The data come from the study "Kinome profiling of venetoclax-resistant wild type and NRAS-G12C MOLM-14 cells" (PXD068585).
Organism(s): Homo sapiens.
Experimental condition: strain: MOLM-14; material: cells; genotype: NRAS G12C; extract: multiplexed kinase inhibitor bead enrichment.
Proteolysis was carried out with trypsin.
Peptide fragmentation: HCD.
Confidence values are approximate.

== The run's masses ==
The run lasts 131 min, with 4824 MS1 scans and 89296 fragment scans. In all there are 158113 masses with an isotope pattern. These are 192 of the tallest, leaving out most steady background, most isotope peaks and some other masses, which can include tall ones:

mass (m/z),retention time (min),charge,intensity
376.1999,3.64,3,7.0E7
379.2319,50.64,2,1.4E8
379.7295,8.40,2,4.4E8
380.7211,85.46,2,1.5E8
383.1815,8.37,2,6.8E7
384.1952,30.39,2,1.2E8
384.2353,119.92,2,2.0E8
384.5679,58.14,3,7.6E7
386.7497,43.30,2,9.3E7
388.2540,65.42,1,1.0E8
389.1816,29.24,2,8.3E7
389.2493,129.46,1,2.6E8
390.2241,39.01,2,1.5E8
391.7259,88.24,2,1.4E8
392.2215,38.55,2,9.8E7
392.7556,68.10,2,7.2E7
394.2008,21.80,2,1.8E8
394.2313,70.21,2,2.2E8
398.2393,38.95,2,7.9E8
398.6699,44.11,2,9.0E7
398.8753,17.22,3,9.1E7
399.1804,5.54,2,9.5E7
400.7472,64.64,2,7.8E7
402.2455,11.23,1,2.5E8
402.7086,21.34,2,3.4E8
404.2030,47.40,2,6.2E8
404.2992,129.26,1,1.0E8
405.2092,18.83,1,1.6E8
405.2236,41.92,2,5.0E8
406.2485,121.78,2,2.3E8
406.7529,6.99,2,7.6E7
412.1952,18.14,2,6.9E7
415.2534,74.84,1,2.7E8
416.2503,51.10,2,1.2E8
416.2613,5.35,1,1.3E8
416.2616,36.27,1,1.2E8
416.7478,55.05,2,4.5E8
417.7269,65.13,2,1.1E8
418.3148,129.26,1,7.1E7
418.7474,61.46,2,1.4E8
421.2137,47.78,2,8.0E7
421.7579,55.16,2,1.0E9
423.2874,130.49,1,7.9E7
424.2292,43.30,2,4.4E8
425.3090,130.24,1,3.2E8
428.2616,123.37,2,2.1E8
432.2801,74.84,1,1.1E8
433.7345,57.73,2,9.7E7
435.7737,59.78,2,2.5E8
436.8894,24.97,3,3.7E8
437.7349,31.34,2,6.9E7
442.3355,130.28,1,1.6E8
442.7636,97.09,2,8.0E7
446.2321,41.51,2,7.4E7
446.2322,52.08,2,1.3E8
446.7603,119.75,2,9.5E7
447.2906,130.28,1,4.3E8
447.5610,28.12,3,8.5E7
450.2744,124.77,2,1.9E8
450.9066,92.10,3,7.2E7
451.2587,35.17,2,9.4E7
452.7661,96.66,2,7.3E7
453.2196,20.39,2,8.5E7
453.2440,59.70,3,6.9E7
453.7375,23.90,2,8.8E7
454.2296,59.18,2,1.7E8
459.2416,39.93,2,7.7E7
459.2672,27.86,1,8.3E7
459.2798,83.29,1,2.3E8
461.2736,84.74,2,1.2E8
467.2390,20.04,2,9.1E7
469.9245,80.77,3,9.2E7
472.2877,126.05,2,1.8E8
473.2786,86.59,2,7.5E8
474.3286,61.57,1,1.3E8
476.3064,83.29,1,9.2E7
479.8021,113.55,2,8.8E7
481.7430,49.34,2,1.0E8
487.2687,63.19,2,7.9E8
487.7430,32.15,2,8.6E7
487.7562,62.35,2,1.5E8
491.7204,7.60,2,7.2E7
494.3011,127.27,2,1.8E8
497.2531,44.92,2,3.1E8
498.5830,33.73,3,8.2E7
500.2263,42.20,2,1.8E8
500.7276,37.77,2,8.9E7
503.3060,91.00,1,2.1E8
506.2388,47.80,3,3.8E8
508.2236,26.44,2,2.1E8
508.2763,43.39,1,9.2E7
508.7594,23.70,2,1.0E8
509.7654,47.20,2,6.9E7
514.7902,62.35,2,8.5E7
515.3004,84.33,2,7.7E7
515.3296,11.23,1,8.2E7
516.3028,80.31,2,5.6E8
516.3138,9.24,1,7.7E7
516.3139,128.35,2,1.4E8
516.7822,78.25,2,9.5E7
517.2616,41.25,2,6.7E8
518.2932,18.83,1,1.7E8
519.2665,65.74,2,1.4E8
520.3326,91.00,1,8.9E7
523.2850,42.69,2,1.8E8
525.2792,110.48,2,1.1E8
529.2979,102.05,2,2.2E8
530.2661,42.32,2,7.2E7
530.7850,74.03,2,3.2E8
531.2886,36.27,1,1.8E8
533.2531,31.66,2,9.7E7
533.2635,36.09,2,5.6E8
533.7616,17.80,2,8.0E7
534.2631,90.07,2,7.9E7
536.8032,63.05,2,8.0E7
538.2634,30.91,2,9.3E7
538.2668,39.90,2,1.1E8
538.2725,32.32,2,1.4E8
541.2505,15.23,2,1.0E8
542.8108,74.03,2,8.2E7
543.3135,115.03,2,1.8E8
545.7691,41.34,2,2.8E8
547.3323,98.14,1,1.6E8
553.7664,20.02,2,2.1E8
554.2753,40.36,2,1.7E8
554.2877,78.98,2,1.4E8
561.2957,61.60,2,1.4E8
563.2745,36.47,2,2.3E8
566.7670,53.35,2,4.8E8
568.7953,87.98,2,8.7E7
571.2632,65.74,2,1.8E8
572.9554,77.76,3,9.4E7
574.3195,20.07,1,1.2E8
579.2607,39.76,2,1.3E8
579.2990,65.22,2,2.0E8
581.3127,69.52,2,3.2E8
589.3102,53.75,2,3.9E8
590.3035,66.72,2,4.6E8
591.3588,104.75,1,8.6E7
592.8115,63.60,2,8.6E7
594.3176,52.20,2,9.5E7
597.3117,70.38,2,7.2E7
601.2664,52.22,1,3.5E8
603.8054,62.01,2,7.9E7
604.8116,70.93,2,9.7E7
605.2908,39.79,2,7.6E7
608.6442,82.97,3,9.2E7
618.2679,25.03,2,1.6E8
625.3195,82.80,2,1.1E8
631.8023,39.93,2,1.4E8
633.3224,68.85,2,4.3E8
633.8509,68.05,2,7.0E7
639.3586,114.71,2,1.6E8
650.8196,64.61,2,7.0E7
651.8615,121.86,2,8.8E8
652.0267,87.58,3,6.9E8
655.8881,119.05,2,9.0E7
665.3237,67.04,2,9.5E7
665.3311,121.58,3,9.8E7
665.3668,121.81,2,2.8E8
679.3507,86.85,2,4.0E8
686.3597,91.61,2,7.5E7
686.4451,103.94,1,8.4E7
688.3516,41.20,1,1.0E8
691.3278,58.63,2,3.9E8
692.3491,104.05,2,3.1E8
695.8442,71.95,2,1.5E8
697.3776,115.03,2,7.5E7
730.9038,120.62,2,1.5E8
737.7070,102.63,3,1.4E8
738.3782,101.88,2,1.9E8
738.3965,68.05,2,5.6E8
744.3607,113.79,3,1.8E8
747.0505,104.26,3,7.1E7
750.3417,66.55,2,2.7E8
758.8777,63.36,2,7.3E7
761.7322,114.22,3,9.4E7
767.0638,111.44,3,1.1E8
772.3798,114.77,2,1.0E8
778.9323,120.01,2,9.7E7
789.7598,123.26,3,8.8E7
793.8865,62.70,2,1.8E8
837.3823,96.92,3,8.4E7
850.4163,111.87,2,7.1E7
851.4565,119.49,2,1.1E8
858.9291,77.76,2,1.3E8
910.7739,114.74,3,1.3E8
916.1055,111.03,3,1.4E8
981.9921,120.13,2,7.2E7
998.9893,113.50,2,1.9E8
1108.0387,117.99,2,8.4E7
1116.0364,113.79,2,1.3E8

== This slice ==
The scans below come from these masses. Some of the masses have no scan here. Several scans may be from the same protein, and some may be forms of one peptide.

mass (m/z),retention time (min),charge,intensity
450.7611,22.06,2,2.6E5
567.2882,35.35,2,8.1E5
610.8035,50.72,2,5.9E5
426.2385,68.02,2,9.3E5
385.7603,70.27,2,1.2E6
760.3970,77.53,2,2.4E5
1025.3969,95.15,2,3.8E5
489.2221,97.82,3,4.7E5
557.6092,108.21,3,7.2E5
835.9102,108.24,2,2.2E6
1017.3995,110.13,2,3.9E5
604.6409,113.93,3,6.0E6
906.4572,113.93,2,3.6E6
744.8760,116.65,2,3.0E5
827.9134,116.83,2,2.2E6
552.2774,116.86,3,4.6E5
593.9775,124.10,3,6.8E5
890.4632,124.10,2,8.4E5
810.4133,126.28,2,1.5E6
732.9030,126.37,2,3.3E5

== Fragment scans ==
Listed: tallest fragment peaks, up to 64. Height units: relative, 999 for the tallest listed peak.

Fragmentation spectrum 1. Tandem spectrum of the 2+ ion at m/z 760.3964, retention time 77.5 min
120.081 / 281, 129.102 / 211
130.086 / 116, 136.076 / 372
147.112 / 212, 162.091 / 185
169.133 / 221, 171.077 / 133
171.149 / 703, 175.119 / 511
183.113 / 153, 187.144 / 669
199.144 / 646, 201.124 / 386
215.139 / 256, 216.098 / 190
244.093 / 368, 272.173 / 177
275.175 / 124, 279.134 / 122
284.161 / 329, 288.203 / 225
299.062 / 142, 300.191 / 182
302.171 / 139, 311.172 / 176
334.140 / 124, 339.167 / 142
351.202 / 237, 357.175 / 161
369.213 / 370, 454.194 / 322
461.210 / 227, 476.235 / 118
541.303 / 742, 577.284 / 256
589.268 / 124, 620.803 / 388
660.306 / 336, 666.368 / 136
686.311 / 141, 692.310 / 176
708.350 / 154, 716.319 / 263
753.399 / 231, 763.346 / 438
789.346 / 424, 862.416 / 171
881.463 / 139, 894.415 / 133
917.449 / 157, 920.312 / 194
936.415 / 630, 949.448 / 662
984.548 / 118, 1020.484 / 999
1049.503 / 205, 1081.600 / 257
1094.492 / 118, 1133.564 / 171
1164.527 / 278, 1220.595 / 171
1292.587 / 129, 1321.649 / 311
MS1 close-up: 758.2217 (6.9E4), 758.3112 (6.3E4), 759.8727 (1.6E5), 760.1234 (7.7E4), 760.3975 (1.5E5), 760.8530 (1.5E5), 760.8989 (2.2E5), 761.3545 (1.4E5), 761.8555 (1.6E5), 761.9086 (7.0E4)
Fragment assignments: 129.102 y1-H2O | 130.086 y1-NH3 | 147.112 y1 | 171.149 a2 | 199.144 b2 | 284.161 int TSI-H2O | 300.191 b3 | 302.171 int TSI | 369.213 b4-H2O | 476.235 y4 | 577.284 y5 | 692.310 y6 | 763.346 y7 | 862.416 y8 | 949.448 y9 | 1020.484 y10 | 1133.564 y11 | 1220.595 y12 | 1321.649 y13
Candidates, best first:
1) VVTSIASVADTAEEK (very high, 99%)
Source protein: Importin-5 (IPO5, O00410)

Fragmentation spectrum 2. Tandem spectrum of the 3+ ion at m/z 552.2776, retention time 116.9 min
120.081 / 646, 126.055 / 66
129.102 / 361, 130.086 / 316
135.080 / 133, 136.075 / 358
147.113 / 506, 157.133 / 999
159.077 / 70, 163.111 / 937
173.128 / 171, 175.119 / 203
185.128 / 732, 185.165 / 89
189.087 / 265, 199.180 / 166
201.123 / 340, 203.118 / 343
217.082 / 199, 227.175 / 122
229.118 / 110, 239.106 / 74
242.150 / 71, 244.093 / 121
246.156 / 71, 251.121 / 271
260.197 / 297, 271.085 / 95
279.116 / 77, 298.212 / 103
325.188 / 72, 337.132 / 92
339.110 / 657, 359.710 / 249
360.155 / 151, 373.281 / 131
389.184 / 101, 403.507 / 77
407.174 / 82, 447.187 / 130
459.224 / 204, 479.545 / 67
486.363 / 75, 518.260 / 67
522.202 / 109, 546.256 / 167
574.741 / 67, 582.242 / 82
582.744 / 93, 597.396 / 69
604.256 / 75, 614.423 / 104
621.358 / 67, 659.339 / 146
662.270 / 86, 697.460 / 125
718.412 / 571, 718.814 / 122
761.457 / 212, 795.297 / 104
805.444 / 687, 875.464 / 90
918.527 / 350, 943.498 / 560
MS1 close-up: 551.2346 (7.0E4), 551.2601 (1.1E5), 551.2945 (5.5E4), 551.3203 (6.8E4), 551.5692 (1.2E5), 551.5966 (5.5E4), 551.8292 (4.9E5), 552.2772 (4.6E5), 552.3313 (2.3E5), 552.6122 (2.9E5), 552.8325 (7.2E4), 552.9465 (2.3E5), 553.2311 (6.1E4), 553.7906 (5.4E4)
Fragment assignments: 120.081 imm. F | 129.102 y1-H2O | 130.086 y1-NH3 | 147.113 y1 | 251.121 a2 | 260.197 y2 | 279.116 b2 | 373.281 y3 | 389.184 int M[+15.9949]QL | 407.174 b3 | 486.363 y4 | 522.202 b4 | 597.396 y5-NH3 | 614.423 y5 | 697.460 y6-CH4SO | 761.457 y6 | 795.297 b7
Candidates, best first:
1) FMQDASDVM[+15.9949]QLLLK (very high, 99%)
Source protein: Importin-5 (IPO5, O00410)
Apparently also in the isolation window: ALISPFDVIK (2+), giving 185.128 b2 | 298.212 b3 | 621.358 y5 | 718.412 y6 | 805.444 y7 | 918.527 y8

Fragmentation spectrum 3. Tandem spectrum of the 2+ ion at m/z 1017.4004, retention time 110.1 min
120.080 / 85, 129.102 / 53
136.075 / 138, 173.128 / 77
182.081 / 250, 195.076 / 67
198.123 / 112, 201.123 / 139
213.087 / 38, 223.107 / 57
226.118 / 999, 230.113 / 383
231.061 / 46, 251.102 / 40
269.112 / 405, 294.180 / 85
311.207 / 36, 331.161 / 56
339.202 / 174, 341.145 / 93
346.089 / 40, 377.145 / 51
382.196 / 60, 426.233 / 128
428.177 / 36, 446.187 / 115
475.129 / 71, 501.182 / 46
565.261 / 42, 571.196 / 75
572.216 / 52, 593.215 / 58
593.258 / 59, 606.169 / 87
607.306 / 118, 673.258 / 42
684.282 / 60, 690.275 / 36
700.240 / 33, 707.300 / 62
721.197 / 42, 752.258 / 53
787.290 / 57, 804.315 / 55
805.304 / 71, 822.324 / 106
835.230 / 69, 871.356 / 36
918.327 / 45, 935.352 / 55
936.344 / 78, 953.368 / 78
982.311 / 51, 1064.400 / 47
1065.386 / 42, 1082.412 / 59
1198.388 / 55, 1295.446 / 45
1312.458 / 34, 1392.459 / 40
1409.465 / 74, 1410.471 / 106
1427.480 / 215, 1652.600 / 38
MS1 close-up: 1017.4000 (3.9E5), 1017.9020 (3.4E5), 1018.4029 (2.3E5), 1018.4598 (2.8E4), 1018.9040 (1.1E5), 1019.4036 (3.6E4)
Fragment assignments: 120.080 imm. F | 136.075 imm. Y | 173.128 int IS-CO | 182.081 y1 | 198.123 int PQ-CO | 201.123 int IS | 213.087 b2-NH3 | 226.118 int PQ | 230.113 b2 | 231.061 int DD | 251.102 y2-H2O | 269.112 y2 | 331.161 b3 | 339.202 int PQI | 341.145 int DPQ | 346.089 int DDD | 377.145 int DFN | 382.196 y3 | 426.233 int PQIS | 428.177 b4-H2O | 446.187 b4 | 475.129 int EDDD | 565.261 a5 | 593.258 b5 | 607.306 y5 | 690.275 b6-NH3 | 707.300 b6 | 804.315 b7-H2O | 805.304 b7-NH3 | 822.324 b7 | 935.352 b8-H2O | 936.344 b8-NH3 | 953.368 b8 | 1064.400 b9-H2O | 1065.386 b9-NH3 | 1082.412 b9 | 1295.446 b11-NH3 | 1312.458 b11 | 1409.465 b12-H2O | 1410.471 b12-NH3 | 1427.480 b12 | 1652.600 b14
Candidates, best first:
1) TQTDFNDMEDDDPQISY (very high, 99%)
Source protein: Importin-5 (IPO5, O00410)

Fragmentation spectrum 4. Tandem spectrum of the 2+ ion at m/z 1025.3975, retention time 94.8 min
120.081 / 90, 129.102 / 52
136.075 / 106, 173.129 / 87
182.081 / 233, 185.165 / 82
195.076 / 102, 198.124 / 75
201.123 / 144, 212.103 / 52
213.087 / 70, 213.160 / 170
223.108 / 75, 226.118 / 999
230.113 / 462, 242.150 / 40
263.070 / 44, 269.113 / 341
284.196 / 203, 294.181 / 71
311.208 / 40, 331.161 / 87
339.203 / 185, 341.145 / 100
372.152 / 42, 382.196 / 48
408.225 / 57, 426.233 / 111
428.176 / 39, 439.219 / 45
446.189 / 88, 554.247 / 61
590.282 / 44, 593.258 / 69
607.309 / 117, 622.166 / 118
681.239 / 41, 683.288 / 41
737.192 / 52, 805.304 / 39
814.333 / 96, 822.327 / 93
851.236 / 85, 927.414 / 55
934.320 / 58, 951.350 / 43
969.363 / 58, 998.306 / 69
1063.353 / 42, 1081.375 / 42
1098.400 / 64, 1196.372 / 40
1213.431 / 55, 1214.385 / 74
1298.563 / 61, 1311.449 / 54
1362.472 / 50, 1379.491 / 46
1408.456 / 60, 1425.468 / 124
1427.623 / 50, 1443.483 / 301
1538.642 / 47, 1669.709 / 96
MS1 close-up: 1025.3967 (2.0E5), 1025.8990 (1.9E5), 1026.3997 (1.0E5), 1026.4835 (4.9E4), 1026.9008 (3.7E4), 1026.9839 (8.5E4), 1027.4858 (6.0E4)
Compared with scan 3, the neutral mass is about 15.99 Da heavier. Shared peaks include that scan's b3, b4, b5, b7, y1, y2, y3 and y5. Moved by the same mass: scan 3's b8 to 969.363, b9 to 1098.400, b12 to 1443.483.
Fragment assignments: 120.081 imm. F | 136.075 imm. Y | 173.129 int IS-CO | 182.081 y1 | 198.124 int PQ-CO | 201.123 int IS | 212.103 b2-H2O | 213.087 b2-NH3 | 226.118 int PQ | 230.113 b2 | 242.150 int QI | 263.070 int DM[+15.9949] | 269.113 y2 | 331.161 b3 | 339.203 int PQI | 341.145 int DPQ | 382.196 y3 | 426.233 int PQIS | 428.176 b4-H2O | 446.189 b4 | 590.282 y5-NH3 | 593.258 b5 | 607.309 y5 | 805.304 b7-NH3 | 822.327 b7 | 951.350 b8-H2O | 969.363 b8 | 1081.375 b9-NH3 | 1098.400 b9 | 1213.431 b10 | 1379.491 b12-CH4SO | 1425.468 b12-H2O | 1443.483 b12
Candidates, best first:
1) TQTDFNDM[+15.9949]EDDDPQISY (very high, 99%)
Source protein: Importin-5 (IPO5, O00410)

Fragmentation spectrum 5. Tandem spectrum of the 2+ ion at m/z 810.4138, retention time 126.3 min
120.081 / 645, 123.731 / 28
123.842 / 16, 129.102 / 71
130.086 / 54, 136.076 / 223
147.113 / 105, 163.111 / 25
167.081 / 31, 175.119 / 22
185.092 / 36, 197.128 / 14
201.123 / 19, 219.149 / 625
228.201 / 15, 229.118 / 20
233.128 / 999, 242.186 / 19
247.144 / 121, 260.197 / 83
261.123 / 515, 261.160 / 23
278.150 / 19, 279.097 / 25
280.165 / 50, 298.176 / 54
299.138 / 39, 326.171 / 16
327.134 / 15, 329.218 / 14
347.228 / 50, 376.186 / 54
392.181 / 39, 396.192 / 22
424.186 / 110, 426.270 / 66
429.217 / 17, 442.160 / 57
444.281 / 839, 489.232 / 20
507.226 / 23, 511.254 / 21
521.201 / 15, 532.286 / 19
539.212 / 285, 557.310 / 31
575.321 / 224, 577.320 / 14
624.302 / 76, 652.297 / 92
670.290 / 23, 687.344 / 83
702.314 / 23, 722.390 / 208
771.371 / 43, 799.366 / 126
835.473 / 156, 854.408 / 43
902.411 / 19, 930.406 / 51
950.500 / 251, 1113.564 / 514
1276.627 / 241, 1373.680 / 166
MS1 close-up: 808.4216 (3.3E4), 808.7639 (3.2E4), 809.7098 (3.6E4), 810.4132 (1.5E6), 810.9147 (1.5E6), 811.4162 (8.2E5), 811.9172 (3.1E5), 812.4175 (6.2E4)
Fragment assignments: 120.081 imm. F | 129.102 y1-H2O | 130.086 y1-NH3 | 136.076 imm. Y | 147.113 y1 | 167.081 int PS-H2O | 185.092 int PS | 197.128 int VP | 201.123 int SL | 219.149 a2 | 229.118 int DL | 233.128 int PY-CO | 242.186 y2-H2O | 247.144 b2 | 260.197 y2 | 261.123 int PY | 261.160 int LF | 279.097 int YD | 280.165 int PSL-H2O | 298.176 int PSL | 299.138 int YY-CO | 327.134 int YY | 329.218 y3-H2O | 347.228 y3 | 376.186 int DLF | 392.181 int YDL | 424.186 int PYY | 426.270 y4-H2O | 429.217 int MPSL | 442.160 int YYD | 444.281 y4 | 507.226 int DLFM | 539.212 int PYYD | 557.310 y5-H2O | 575.321 y5 | 652.297 int PYYDL | 687.344 y11 2+ | 722.390 y6 | 799.366 int PYYDLF | 835.473 y7 | 950.500 y8 | 1113.564 y9 | 1276.627 y10 | 1373.680 y11
Candidates, best first:
1) FVPYYDLFMPSLK (low, 50%)
2) FVPYYDIFMPSLK (low, 50%)
Source protein: Importin-5 (IPO5, O00410) (or a close relative)

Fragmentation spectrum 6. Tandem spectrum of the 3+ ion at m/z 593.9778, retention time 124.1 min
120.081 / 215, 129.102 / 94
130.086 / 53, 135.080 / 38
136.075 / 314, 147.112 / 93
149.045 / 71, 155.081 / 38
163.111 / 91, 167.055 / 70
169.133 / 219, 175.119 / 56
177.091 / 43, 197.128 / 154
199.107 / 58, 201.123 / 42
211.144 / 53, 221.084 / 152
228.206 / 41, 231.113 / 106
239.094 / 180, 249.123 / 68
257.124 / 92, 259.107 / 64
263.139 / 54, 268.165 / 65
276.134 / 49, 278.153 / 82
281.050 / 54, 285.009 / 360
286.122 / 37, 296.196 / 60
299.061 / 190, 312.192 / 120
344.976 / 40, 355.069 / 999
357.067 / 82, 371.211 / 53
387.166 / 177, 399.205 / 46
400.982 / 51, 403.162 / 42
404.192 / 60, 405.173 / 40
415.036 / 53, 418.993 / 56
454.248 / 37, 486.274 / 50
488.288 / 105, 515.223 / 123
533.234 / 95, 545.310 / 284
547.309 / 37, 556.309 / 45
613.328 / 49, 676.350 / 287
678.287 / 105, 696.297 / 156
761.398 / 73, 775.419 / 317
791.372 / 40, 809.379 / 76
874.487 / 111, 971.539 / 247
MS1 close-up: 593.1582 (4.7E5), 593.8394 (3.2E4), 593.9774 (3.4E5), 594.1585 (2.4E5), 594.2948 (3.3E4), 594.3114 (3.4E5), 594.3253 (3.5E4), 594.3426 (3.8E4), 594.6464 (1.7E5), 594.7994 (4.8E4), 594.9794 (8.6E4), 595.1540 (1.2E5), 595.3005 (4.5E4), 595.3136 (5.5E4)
Fragment assignments: 120.081 imm. F | 129.102 y1-H2O | 130.086 y1-NH3 | 136.075 imm. Y | 147.112 y1 | 155.081 int GP | 169.133 int PV-CO | 197.128 int PV | 211.144 int LP | 249.123 a2 | 257.124 int QQ | 259.107 b2-H2O | 268.165 int GPL | 276.134 int FQ | 278.153 y2 | 286.122 int MGP | 296.196 int PVV | 387.166 b3-H2O | 399.205 int MGPL | 404.192 int FQQ | 405.173 b3 | 486.274 y9 2+ | 488.288 y4 | 515.223 b4-H2O | 533.234 b4 | 545.310 y5 | 676.350 y6 | 678.287 b5-H2O | 696.297 b5 | 775.419 y7 | 791.372 b6-H2O | 809.379 b6 | 874.487 y8 | 971.539 y9
Candidates, best first:
1) EFQQYLPVVMGPLMK (very high, 99%)
Source protein: Importin-5 (IPO5, O00410)

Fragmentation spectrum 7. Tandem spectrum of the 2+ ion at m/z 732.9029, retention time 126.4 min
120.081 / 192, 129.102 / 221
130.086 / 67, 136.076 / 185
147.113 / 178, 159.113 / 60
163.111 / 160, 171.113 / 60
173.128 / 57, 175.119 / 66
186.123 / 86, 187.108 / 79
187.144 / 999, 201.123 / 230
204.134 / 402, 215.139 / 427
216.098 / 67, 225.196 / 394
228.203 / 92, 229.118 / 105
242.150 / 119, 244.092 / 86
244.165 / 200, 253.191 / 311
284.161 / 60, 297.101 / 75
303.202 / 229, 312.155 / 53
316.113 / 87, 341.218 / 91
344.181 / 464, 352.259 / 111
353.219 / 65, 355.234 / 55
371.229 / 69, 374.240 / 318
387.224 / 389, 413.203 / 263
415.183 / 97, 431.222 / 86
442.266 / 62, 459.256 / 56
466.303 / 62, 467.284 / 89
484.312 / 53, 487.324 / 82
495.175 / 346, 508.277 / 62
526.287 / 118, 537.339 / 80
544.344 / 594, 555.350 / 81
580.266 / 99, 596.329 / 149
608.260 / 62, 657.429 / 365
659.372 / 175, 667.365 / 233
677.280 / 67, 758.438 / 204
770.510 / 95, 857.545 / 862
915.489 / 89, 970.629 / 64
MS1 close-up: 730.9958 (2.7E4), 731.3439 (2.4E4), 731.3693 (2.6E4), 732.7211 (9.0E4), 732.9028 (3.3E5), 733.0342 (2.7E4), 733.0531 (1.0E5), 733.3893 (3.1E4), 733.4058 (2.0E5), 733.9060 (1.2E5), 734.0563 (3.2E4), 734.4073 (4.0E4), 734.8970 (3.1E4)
Fragment assignments: 129.102 y1-H2O | 130.086 y1-NH3 | 147.113 y1 | 171.113 int IG | 173.128 int IS-CO | 186.123 y2-H2O | 187.108 y2-NH3 | 187.144 a2 | 201.123 int IS | 204.134 y2 | 215.139 b2 | 242.150 int GLA | 303.202 y3 | 341.218 int GLAV | 344.181 b3 | 355.234 int IGLA | 371.229 int SLIG | 374.240 y4 | 487.324 y5 | 495.175 b4 | 544.344 y6 | 580.266 a5 | 608.260 b5 | 657.429 y7 | 677.280 b6-H2O | 770.510 y8 | 857.545 y9 | 970.629 y10
Candidates, best first:
1) TIEC[+47.9847]ISLIGLAVGK (high, 90%)
Source protein: Importin-5 (IPO5, O00410)

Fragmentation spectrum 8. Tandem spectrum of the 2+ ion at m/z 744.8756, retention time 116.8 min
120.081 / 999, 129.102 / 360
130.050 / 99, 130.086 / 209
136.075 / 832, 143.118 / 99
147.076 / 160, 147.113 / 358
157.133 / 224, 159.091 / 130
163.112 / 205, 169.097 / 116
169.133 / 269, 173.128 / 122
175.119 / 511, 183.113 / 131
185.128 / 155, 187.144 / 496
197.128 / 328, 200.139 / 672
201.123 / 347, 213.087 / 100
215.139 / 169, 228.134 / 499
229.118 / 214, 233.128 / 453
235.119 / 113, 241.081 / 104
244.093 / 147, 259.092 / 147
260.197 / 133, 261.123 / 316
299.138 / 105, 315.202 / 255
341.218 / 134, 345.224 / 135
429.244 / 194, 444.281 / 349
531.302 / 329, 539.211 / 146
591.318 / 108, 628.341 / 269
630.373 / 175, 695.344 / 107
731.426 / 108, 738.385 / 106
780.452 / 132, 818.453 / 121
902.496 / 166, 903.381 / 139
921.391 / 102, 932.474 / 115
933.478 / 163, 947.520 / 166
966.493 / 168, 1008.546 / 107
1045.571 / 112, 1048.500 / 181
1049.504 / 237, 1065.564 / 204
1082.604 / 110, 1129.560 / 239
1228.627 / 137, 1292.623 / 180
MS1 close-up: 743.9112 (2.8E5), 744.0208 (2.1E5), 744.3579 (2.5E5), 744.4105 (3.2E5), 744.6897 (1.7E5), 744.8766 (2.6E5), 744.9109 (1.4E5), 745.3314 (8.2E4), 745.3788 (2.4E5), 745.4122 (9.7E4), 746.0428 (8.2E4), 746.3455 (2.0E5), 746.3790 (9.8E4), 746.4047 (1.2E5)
Fragment assignments: 120.081 imm. F | 129.102 y1-H2O | 130.086 y1-NH3 | 136.075 imm. Y | 147.113 y1 | 169.133 a2 | 197.128 b2 | 260.197 y2 | 444.281 y4 | 539.211 int PYYD | 591.318 y5 | 695.344 y11 2+ | 738.385 y6 | 902.496 y8-CH4SO | 966.493 y8 | 1065.564 y9-CH4SO | 1129.560 y9 | 1228.627 y10-CH4SO | 1292.623 y10
Candidates, best first:
1) VPYYDLFM[+15.9949]PSLK (low, 50%)
2) VPYYDIFM[+15.9949]PSLK (low, 50%)
Source protein: Importin-5 (IPO5, O00410) (or a close relative)

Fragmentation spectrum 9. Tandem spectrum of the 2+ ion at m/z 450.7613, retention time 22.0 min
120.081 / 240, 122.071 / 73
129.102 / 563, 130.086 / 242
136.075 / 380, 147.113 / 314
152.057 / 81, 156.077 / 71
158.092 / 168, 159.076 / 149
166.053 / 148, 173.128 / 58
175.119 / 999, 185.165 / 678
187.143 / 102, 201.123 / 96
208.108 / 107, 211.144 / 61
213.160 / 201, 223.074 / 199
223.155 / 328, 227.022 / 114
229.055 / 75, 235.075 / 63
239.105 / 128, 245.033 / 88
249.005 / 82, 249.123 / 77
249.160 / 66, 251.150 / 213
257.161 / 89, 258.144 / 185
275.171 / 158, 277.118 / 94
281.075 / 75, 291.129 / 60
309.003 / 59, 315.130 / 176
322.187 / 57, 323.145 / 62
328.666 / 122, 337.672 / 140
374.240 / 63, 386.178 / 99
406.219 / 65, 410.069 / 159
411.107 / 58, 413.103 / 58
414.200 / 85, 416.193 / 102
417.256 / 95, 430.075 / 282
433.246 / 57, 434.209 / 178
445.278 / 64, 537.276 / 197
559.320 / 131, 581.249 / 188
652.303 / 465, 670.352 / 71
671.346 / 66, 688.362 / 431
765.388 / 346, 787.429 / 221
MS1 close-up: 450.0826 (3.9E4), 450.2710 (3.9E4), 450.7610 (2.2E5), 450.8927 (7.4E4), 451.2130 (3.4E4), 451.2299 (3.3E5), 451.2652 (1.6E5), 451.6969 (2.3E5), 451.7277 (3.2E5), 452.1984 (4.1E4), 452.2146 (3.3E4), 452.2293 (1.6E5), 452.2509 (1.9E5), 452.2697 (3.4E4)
Fragment assignments: 129.102 y1-H2O | 130.086 y1-NH3 | 147.113 y1 | 185.165 a2 | 213.160 b2 | 257.161 y2-H2O | 258.144 y2-NH3 | 275.171 y2 | 315.130 int ENA | 374.240 y3 | 414.200 int VENA | 445.278 y4 | 559.320 y5 | 670.352 y6-H2O | 688.362 y6 | 787.429 y7
Candidates, best first:
1) IVENAVQK (very high, 99%)
Source protein: Importin-5 (IPO5, O00410)

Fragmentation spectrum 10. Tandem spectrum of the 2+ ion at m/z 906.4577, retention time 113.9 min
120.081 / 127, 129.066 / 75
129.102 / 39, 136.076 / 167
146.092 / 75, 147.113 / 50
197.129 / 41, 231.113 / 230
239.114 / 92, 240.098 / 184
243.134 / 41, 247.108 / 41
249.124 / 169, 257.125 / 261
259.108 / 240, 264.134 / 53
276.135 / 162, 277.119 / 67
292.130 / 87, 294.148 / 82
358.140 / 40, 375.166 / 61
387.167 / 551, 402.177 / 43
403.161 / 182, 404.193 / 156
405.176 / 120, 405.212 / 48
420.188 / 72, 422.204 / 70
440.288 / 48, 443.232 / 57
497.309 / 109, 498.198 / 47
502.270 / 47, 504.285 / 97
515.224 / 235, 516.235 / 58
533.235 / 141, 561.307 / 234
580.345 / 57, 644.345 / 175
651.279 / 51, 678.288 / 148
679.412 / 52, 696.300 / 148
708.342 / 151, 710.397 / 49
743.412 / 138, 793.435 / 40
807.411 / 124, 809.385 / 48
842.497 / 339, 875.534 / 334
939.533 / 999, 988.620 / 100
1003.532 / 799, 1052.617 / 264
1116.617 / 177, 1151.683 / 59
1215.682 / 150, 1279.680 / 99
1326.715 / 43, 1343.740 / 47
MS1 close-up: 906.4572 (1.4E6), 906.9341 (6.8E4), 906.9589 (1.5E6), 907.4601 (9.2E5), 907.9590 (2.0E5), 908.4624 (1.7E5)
Against scan 6, the neutral mass is about 31.99 Da heavier. Recurring here: scan 6's b3, b4, b5, b6 and y1. Moved by the same mass, divided by the ion's charge: that scan's y6 to 708.342, y7 to 807.411, y9 to 1003.532, y9 2+ to 502.270.
Fragment assignments: 120.081 imm. F | 129.102 y1-H2O | 136.076 imm. Y | 147.113 y1 | 197.129 int PV | 249.124 a2 | 257.125 int QQ | 259.108 b2-H2O | 264.134 int QY-CO | 276.135 int FQ | 277.119 b2 | 292.130 int QY | 294.148 y2 | 387.167 b3-H2O | 404.193 int FQQ | 405.176 b3 | 405.212 int QYL | 420.188 int QQY | 440.288 y4-CH4SO | 443.232 int PVVM[+15.9949] | 497.309 y5-CH4SO | 502.270 y9 2+ | 504.285 y4 | 515.224 b4-H2O | 533.235 b4 | 561.307 y5 | 644.345 y6-CH4SO | 678.288 b5-H2O | 696.300 b5 | 708.342 y6 | 743.412 y7-CH4SO | 807.411 y7 | 809.385 b6 | 939.533 y9-CH4SO | 1003.532 y9 | 1052.617 y10-CH4SO | 1116.617 y10 | 1215.682 y11-CH4SO | 1279.680 y11 | 1343.740 y12-CH4SO
Candidates, best first:
1) EFQQYLPVVM[+15.9949]GPLM[+15.9949]K (very high, 99%)
Source protein: Importin-5 (IPO5, O00410)

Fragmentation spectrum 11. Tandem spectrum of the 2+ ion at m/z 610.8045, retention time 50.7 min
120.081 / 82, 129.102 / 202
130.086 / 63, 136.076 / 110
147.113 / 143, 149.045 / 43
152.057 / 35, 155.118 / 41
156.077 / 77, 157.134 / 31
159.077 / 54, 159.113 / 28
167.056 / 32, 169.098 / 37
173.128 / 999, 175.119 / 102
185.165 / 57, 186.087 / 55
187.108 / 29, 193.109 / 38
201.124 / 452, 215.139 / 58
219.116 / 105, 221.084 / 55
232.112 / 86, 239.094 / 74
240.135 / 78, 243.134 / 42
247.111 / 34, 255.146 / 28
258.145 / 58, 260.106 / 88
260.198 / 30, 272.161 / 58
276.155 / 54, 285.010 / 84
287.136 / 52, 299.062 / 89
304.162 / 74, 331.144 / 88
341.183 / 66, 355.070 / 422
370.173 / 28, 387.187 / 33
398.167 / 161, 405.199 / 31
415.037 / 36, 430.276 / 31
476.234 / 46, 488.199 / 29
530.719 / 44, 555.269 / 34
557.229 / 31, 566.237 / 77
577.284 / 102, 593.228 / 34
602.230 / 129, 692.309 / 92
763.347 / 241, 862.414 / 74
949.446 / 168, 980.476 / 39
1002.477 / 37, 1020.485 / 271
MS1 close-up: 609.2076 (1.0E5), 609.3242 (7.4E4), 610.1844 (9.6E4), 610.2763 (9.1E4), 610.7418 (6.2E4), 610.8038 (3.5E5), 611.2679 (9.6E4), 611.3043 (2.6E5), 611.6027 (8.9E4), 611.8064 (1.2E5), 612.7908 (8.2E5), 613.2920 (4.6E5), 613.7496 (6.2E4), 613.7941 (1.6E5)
Against scan 1, this peptide measures about 299.18 Da lighter. The peaks in common include scan 1's y1, y4, y5, y6, y7, y8, y9 and y10.
Fragment assignments: 129.102 y1-H2O | 130.086 y1-NH3 | 147.113 y1 | 159.077 int AS | 159.113 int SV-CO | 169.098 int SV-H2O | 173.128 a2 | 187.108 int SV | 201.124 b2 | 258.145 y2-H2O | 272.161 b3 | 276.155 y2 | 341.183 b4-H2O | 387.187 y3-H2O | 405.199 y3 | 476.234 y4 | 577.284 y5 | 692.309 y6 | 763.347 y7 | 862.414 y8 | 949.446 y9 | 1002.477 y10-H2O | 1020.485 y10
Candidates, best first:
1) SIASVADTAEEK (very high, 99%)
Source protein: Importin-5 (IPO5, O00410)

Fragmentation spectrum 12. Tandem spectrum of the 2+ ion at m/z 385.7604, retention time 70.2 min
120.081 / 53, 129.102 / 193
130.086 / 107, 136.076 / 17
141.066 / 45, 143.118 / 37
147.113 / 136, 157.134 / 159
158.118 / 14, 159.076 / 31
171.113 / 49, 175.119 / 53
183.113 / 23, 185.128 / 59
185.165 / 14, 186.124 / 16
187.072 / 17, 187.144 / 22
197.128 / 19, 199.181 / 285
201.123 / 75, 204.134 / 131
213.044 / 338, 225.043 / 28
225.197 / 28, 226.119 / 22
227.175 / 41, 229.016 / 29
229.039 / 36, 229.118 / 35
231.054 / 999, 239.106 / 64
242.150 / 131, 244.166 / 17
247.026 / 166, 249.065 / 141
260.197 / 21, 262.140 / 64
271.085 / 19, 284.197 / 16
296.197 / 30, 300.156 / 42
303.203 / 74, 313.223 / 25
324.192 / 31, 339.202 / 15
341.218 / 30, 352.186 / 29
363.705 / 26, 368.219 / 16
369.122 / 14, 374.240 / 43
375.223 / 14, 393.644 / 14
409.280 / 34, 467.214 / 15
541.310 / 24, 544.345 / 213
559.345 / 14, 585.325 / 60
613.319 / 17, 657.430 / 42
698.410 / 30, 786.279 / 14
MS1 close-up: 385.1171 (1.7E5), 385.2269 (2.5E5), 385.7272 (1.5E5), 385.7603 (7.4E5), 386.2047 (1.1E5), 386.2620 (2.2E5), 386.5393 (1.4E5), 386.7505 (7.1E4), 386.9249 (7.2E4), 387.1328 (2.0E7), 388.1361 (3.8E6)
Relative to scan 7, this peptide measures about 694.29 Da lighter. The peaks in common include that scan's y1, y2, y3, y4, y6 and y7.
Fragment assignments: 129.102 y1-H2O | 130.086 y1-NH3 | 147.113 y1 | 186.124 y2-H2O | 199.181 a2 | 204.134 y2 | 227.175 b2 | 242.150 int GLA | 244.166 y5 2+ | 284.197 b3 | 303.203 y3 | 341.218 int GLAV | 374.240 y4 | 544.345 y6 | 657.430 y7
Candidates, best first:
1) LIGLAVGK (very high, 99%)
Source protein: Importin-5 (IPO5, O00410)

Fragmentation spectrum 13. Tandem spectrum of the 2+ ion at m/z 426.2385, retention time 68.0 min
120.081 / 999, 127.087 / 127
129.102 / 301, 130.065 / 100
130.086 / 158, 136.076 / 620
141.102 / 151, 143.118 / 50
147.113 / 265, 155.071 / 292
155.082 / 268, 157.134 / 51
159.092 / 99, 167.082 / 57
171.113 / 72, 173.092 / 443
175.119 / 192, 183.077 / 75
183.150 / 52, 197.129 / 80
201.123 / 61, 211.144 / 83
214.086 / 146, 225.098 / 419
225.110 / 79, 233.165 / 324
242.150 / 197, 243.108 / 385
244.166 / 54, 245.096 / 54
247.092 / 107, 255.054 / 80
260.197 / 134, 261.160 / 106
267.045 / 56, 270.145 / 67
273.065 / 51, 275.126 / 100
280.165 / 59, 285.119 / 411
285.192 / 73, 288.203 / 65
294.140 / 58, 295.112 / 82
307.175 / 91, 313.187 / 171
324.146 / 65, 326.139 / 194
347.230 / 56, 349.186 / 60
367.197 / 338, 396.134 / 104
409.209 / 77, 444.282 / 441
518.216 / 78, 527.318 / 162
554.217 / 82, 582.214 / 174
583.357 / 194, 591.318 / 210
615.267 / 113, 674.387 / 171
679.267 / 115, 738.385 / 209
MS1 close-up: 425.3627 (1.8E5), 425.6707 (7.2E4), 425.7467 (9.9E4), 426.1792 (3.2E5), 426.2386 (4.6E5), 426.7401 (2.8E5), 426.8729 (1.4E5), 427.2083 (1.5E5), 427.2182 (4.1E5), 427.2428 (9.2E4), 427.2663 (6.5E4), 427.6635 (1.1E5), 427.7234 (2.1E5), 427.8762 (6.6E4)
Fragment assignments: 120.081 imm. F | 129.102 y1-H2O | 130.086 y1-NH3 | 147.113 y1 | 233.165 a2 | 260.197 y2 | 261.160 b2 | 347.230 y3 | 444.282 y4 | 527.318 y5-CH4SO | 591.318 y5 | 674.387 y6-CH4SO | 738.385 y6
Candidates, best first:
1) LFM[+15.9949]PSLK (low, 50%)
2) IFM[+15.9949]PSLK (low, 50%)
Source protein: Importin-5 (IPO5, O00410) (or a close relative)

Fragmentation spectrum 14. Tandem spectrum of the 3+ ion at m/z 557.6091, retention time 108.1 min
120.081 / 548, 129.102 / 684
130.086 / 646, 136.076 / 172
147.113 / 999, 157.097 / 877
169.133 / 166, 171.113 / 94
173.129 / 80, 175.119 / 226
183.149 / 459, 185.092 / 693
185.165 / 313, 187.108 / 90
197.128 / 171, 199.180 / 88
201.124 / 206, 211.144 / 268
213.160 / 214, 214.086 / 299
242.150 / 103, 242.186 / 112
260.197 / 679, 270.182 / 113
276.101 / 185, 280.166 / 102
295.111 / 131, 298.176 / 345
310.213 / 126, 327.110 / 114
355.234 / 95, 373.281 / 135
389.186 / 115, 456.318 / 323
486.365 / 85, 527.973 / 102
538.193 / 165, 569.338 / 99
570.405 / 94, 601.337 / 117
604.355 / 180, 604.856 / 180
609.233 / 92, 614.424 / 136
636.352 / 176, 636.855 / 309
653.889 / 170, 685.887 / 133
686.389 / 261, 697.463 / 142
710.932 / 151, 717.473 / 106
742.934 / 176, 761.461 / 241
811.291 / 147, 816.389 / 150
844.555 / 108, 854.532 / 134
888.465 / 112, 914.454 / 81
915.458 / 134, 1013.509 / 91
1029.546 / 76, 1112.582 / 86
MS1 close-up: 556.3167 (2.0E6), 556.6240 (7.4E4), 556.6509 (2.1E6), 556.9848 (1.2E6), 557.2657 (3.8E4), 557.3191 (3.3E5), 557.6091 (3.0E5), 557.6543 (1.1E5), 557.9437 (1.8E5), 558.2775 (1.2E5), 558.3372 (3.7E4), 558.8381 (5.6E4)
Relative to scan 2, the neutral mass is about 15.99 Da heavier. Recurring here: scan 2's y1, y2, y3, y4, y5 and y6. Moved by the same mass: that scan's b2 to 295.111, b4 to 538.193, b7 to 811.291.
Fragment assignments: 120.081 imm. F | 129.102 y1-H2O | 130.086 y1-NH3 | 147.113 y1 | 242.186 y2-H2O | 260.197 y2 | 295.111 b2 | 355.234 int QLL | 373.281 y3 | 389.186 int M[+15.9949]QL | 486.365 y4 | 538.193 b4 | 609.233 b5 | 614.424 y5 | 697.463 y6-CH4SO | 761.461 y6 | 811.291 b7
Candidates, best first:
1) FM[+15.9949]QDASDVM[+15.9949]QLLLK (very high, 99%)
Source protein: Importin-5 (IPO5, O00410)

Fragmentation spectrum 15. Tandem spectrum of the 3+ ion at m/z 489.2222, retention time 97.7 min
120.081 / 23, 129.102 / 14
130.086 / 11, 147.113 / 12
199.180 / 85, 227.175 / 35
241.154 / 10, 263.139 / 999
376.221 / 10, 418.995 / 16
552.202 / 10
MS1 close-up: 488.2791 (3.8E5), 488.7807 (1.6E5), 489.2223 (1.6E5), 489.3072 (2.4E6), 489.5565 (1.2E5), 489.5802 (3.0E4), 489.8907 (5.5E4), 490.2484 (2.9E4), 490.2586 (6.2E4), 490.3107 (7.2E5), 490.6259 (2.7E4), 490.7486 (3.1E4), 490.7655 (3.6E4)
Fragment assignments: 120.081 imm. F | 129.102 y1-H2O | 130.086 y1-NH3 | 147.113 y1
Candidates, best first:
1) EGFVEYTEQVVK with a calcium ion in place of two protons (+37.947 Da); the site is not settled (low, 40%)
Source protein: Importin-5 (IPO5, O00410) (or a close relative), if the peptide is right

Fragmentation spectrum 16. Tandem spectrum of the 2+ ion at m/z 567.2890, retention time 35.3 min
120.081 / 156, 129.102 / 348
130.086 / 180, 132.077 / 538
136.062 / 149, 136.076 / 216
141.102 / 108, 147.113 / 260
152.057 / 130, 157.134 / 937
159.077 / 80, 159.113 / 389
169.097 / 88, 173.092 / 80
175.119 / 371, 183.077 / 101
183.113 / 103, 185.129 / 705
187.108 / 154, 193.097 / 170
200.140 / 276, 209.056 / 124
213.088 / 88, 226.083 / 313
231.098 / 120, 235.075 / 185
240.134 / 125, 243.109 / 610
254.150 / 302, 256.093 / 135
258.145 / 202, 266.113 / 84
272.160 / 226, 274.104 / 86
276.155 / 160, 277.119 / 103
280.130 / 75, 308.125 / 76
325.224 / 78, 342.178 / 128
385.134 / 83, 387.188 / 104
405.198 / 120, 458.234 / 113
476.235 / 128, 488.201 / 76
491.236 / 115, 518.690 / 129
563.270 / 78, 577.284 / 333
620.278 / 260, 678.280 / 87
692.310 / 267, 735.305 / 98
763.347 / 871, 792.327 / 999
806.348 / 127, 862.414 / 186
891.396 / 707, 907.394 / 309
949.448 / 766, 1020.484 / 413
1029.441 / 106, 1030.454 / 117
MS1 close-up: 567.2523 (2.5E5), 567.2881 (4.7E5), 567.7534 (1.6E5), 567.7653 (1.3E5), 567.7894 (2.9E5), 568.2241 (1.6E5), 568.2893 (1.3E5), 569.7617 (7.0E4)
Relative to scan 11, this peptide measures about 87.03 Da lighter. Recurring here: that scan's y3, y4, y5, y6, y7, y8, y9 and y10. Moved by the same mass: that scan's b3 to 185.129 (b2 here).
Fragment assignments: 129.102 y1-H2O | 130.086 y1-NH3 | 147.113 y1 | 157.134 a2 | 159.077 int AS | 159.113 int SV-CO | 169.097 int SV-H2O | 173.092 int TA | 185.129 b2 | 187.108 int SV | 254.150 b3-H2O | 258.145 y2-H2O | 272.160 b3 | 276.155 y2 | 387.188 y3-H2O | 405.198 y3 | 476.235 y4 | 577.284 y5 | 692.310 y6 | 763.347 y7 | 862.414 y8 | 949.448 y9 | 1020.484 y10
Candidates, best first:
1) IASVADTAEEK (very high, 99%)
Source protein: Importin-5 (IPO5, O00410)

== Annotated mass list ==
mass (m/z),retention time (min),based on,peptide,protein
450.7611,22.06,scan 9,IVENAVQK,IPO5
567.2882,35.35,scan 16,IASVADTAEEK,IPO5
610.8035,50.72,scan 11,SIASVADTAEEK,IPO5
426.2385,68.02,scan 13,LFM[+15.9949]PSLK (I or L uncertain),IPO5 (or a close relative)
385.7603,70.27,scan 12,LIGLAVGK,IPO5
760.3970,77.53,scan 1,VVTSIASVADTAEEK,IPO5
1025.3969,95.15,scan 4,TQTDFNDM[+15.9949]EDDDPQISY,IPO5
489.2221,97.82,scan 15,EGFVEYTEQVVK with a calcium ion in place of two protons (+37.947 Da) (unlocalised) (only a guess),"IPO5 (or a close relative), if the peptide is right"
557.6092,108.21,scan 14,FM[+15.9949]QDASDVM[+15.9949]QLLLK,IPO5
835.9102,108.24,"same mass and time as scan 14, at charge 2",FM[+15.9949]QDASDVM[+15.9949]QLLLK,IPO5
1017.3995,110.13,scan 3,TQTDFNDMEDDDPQISY,IPO5
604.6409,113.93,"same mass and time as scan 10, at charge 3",EFQQYLPVVM[+15.9949]GPLM[+15.9949]K,IPO5
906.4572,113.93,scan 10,EFQQYLPVVM[+15.9949]GPLM[+15.9949]K,IPO5
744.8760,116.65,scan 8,VPYYDLFM[+15.9949]PSLK (I or L uncertain),IPO5 (or a close relative)
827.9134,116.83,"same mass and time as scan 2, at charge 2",FMQDASDVM[+15.9949]QLLLK,IPO5
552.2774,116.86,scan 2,FMQDASDVM[+15.9949]QLLLK,IPO5
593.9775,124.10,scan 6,EFQQYLPVVMGPLMK,IPO5
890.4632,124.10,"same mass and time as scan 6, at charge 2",EFQQYLPVVMGPLMK,IPO5
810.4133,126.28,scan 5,FVPYYDLFMPSLK (I or L uncertain),IPO5 (or a close relative)
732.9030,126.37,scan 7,TIEC[+47.9847]ISLIGLAVGK,IPO5

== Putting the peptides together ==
- Scans 1, 2, 3, 4, 5, 6, 7, 8, 9, 10, 11, 12, 13, 14 and 16: 12 peptides of Importin-5 (IPO5, O00410). These scans cover residues 512-539, 541-548, 557-570, 573-603 and 618-632 of its 1097 residues. 3 of the peptides could also come from a close relative. Scan 15 may belong here too.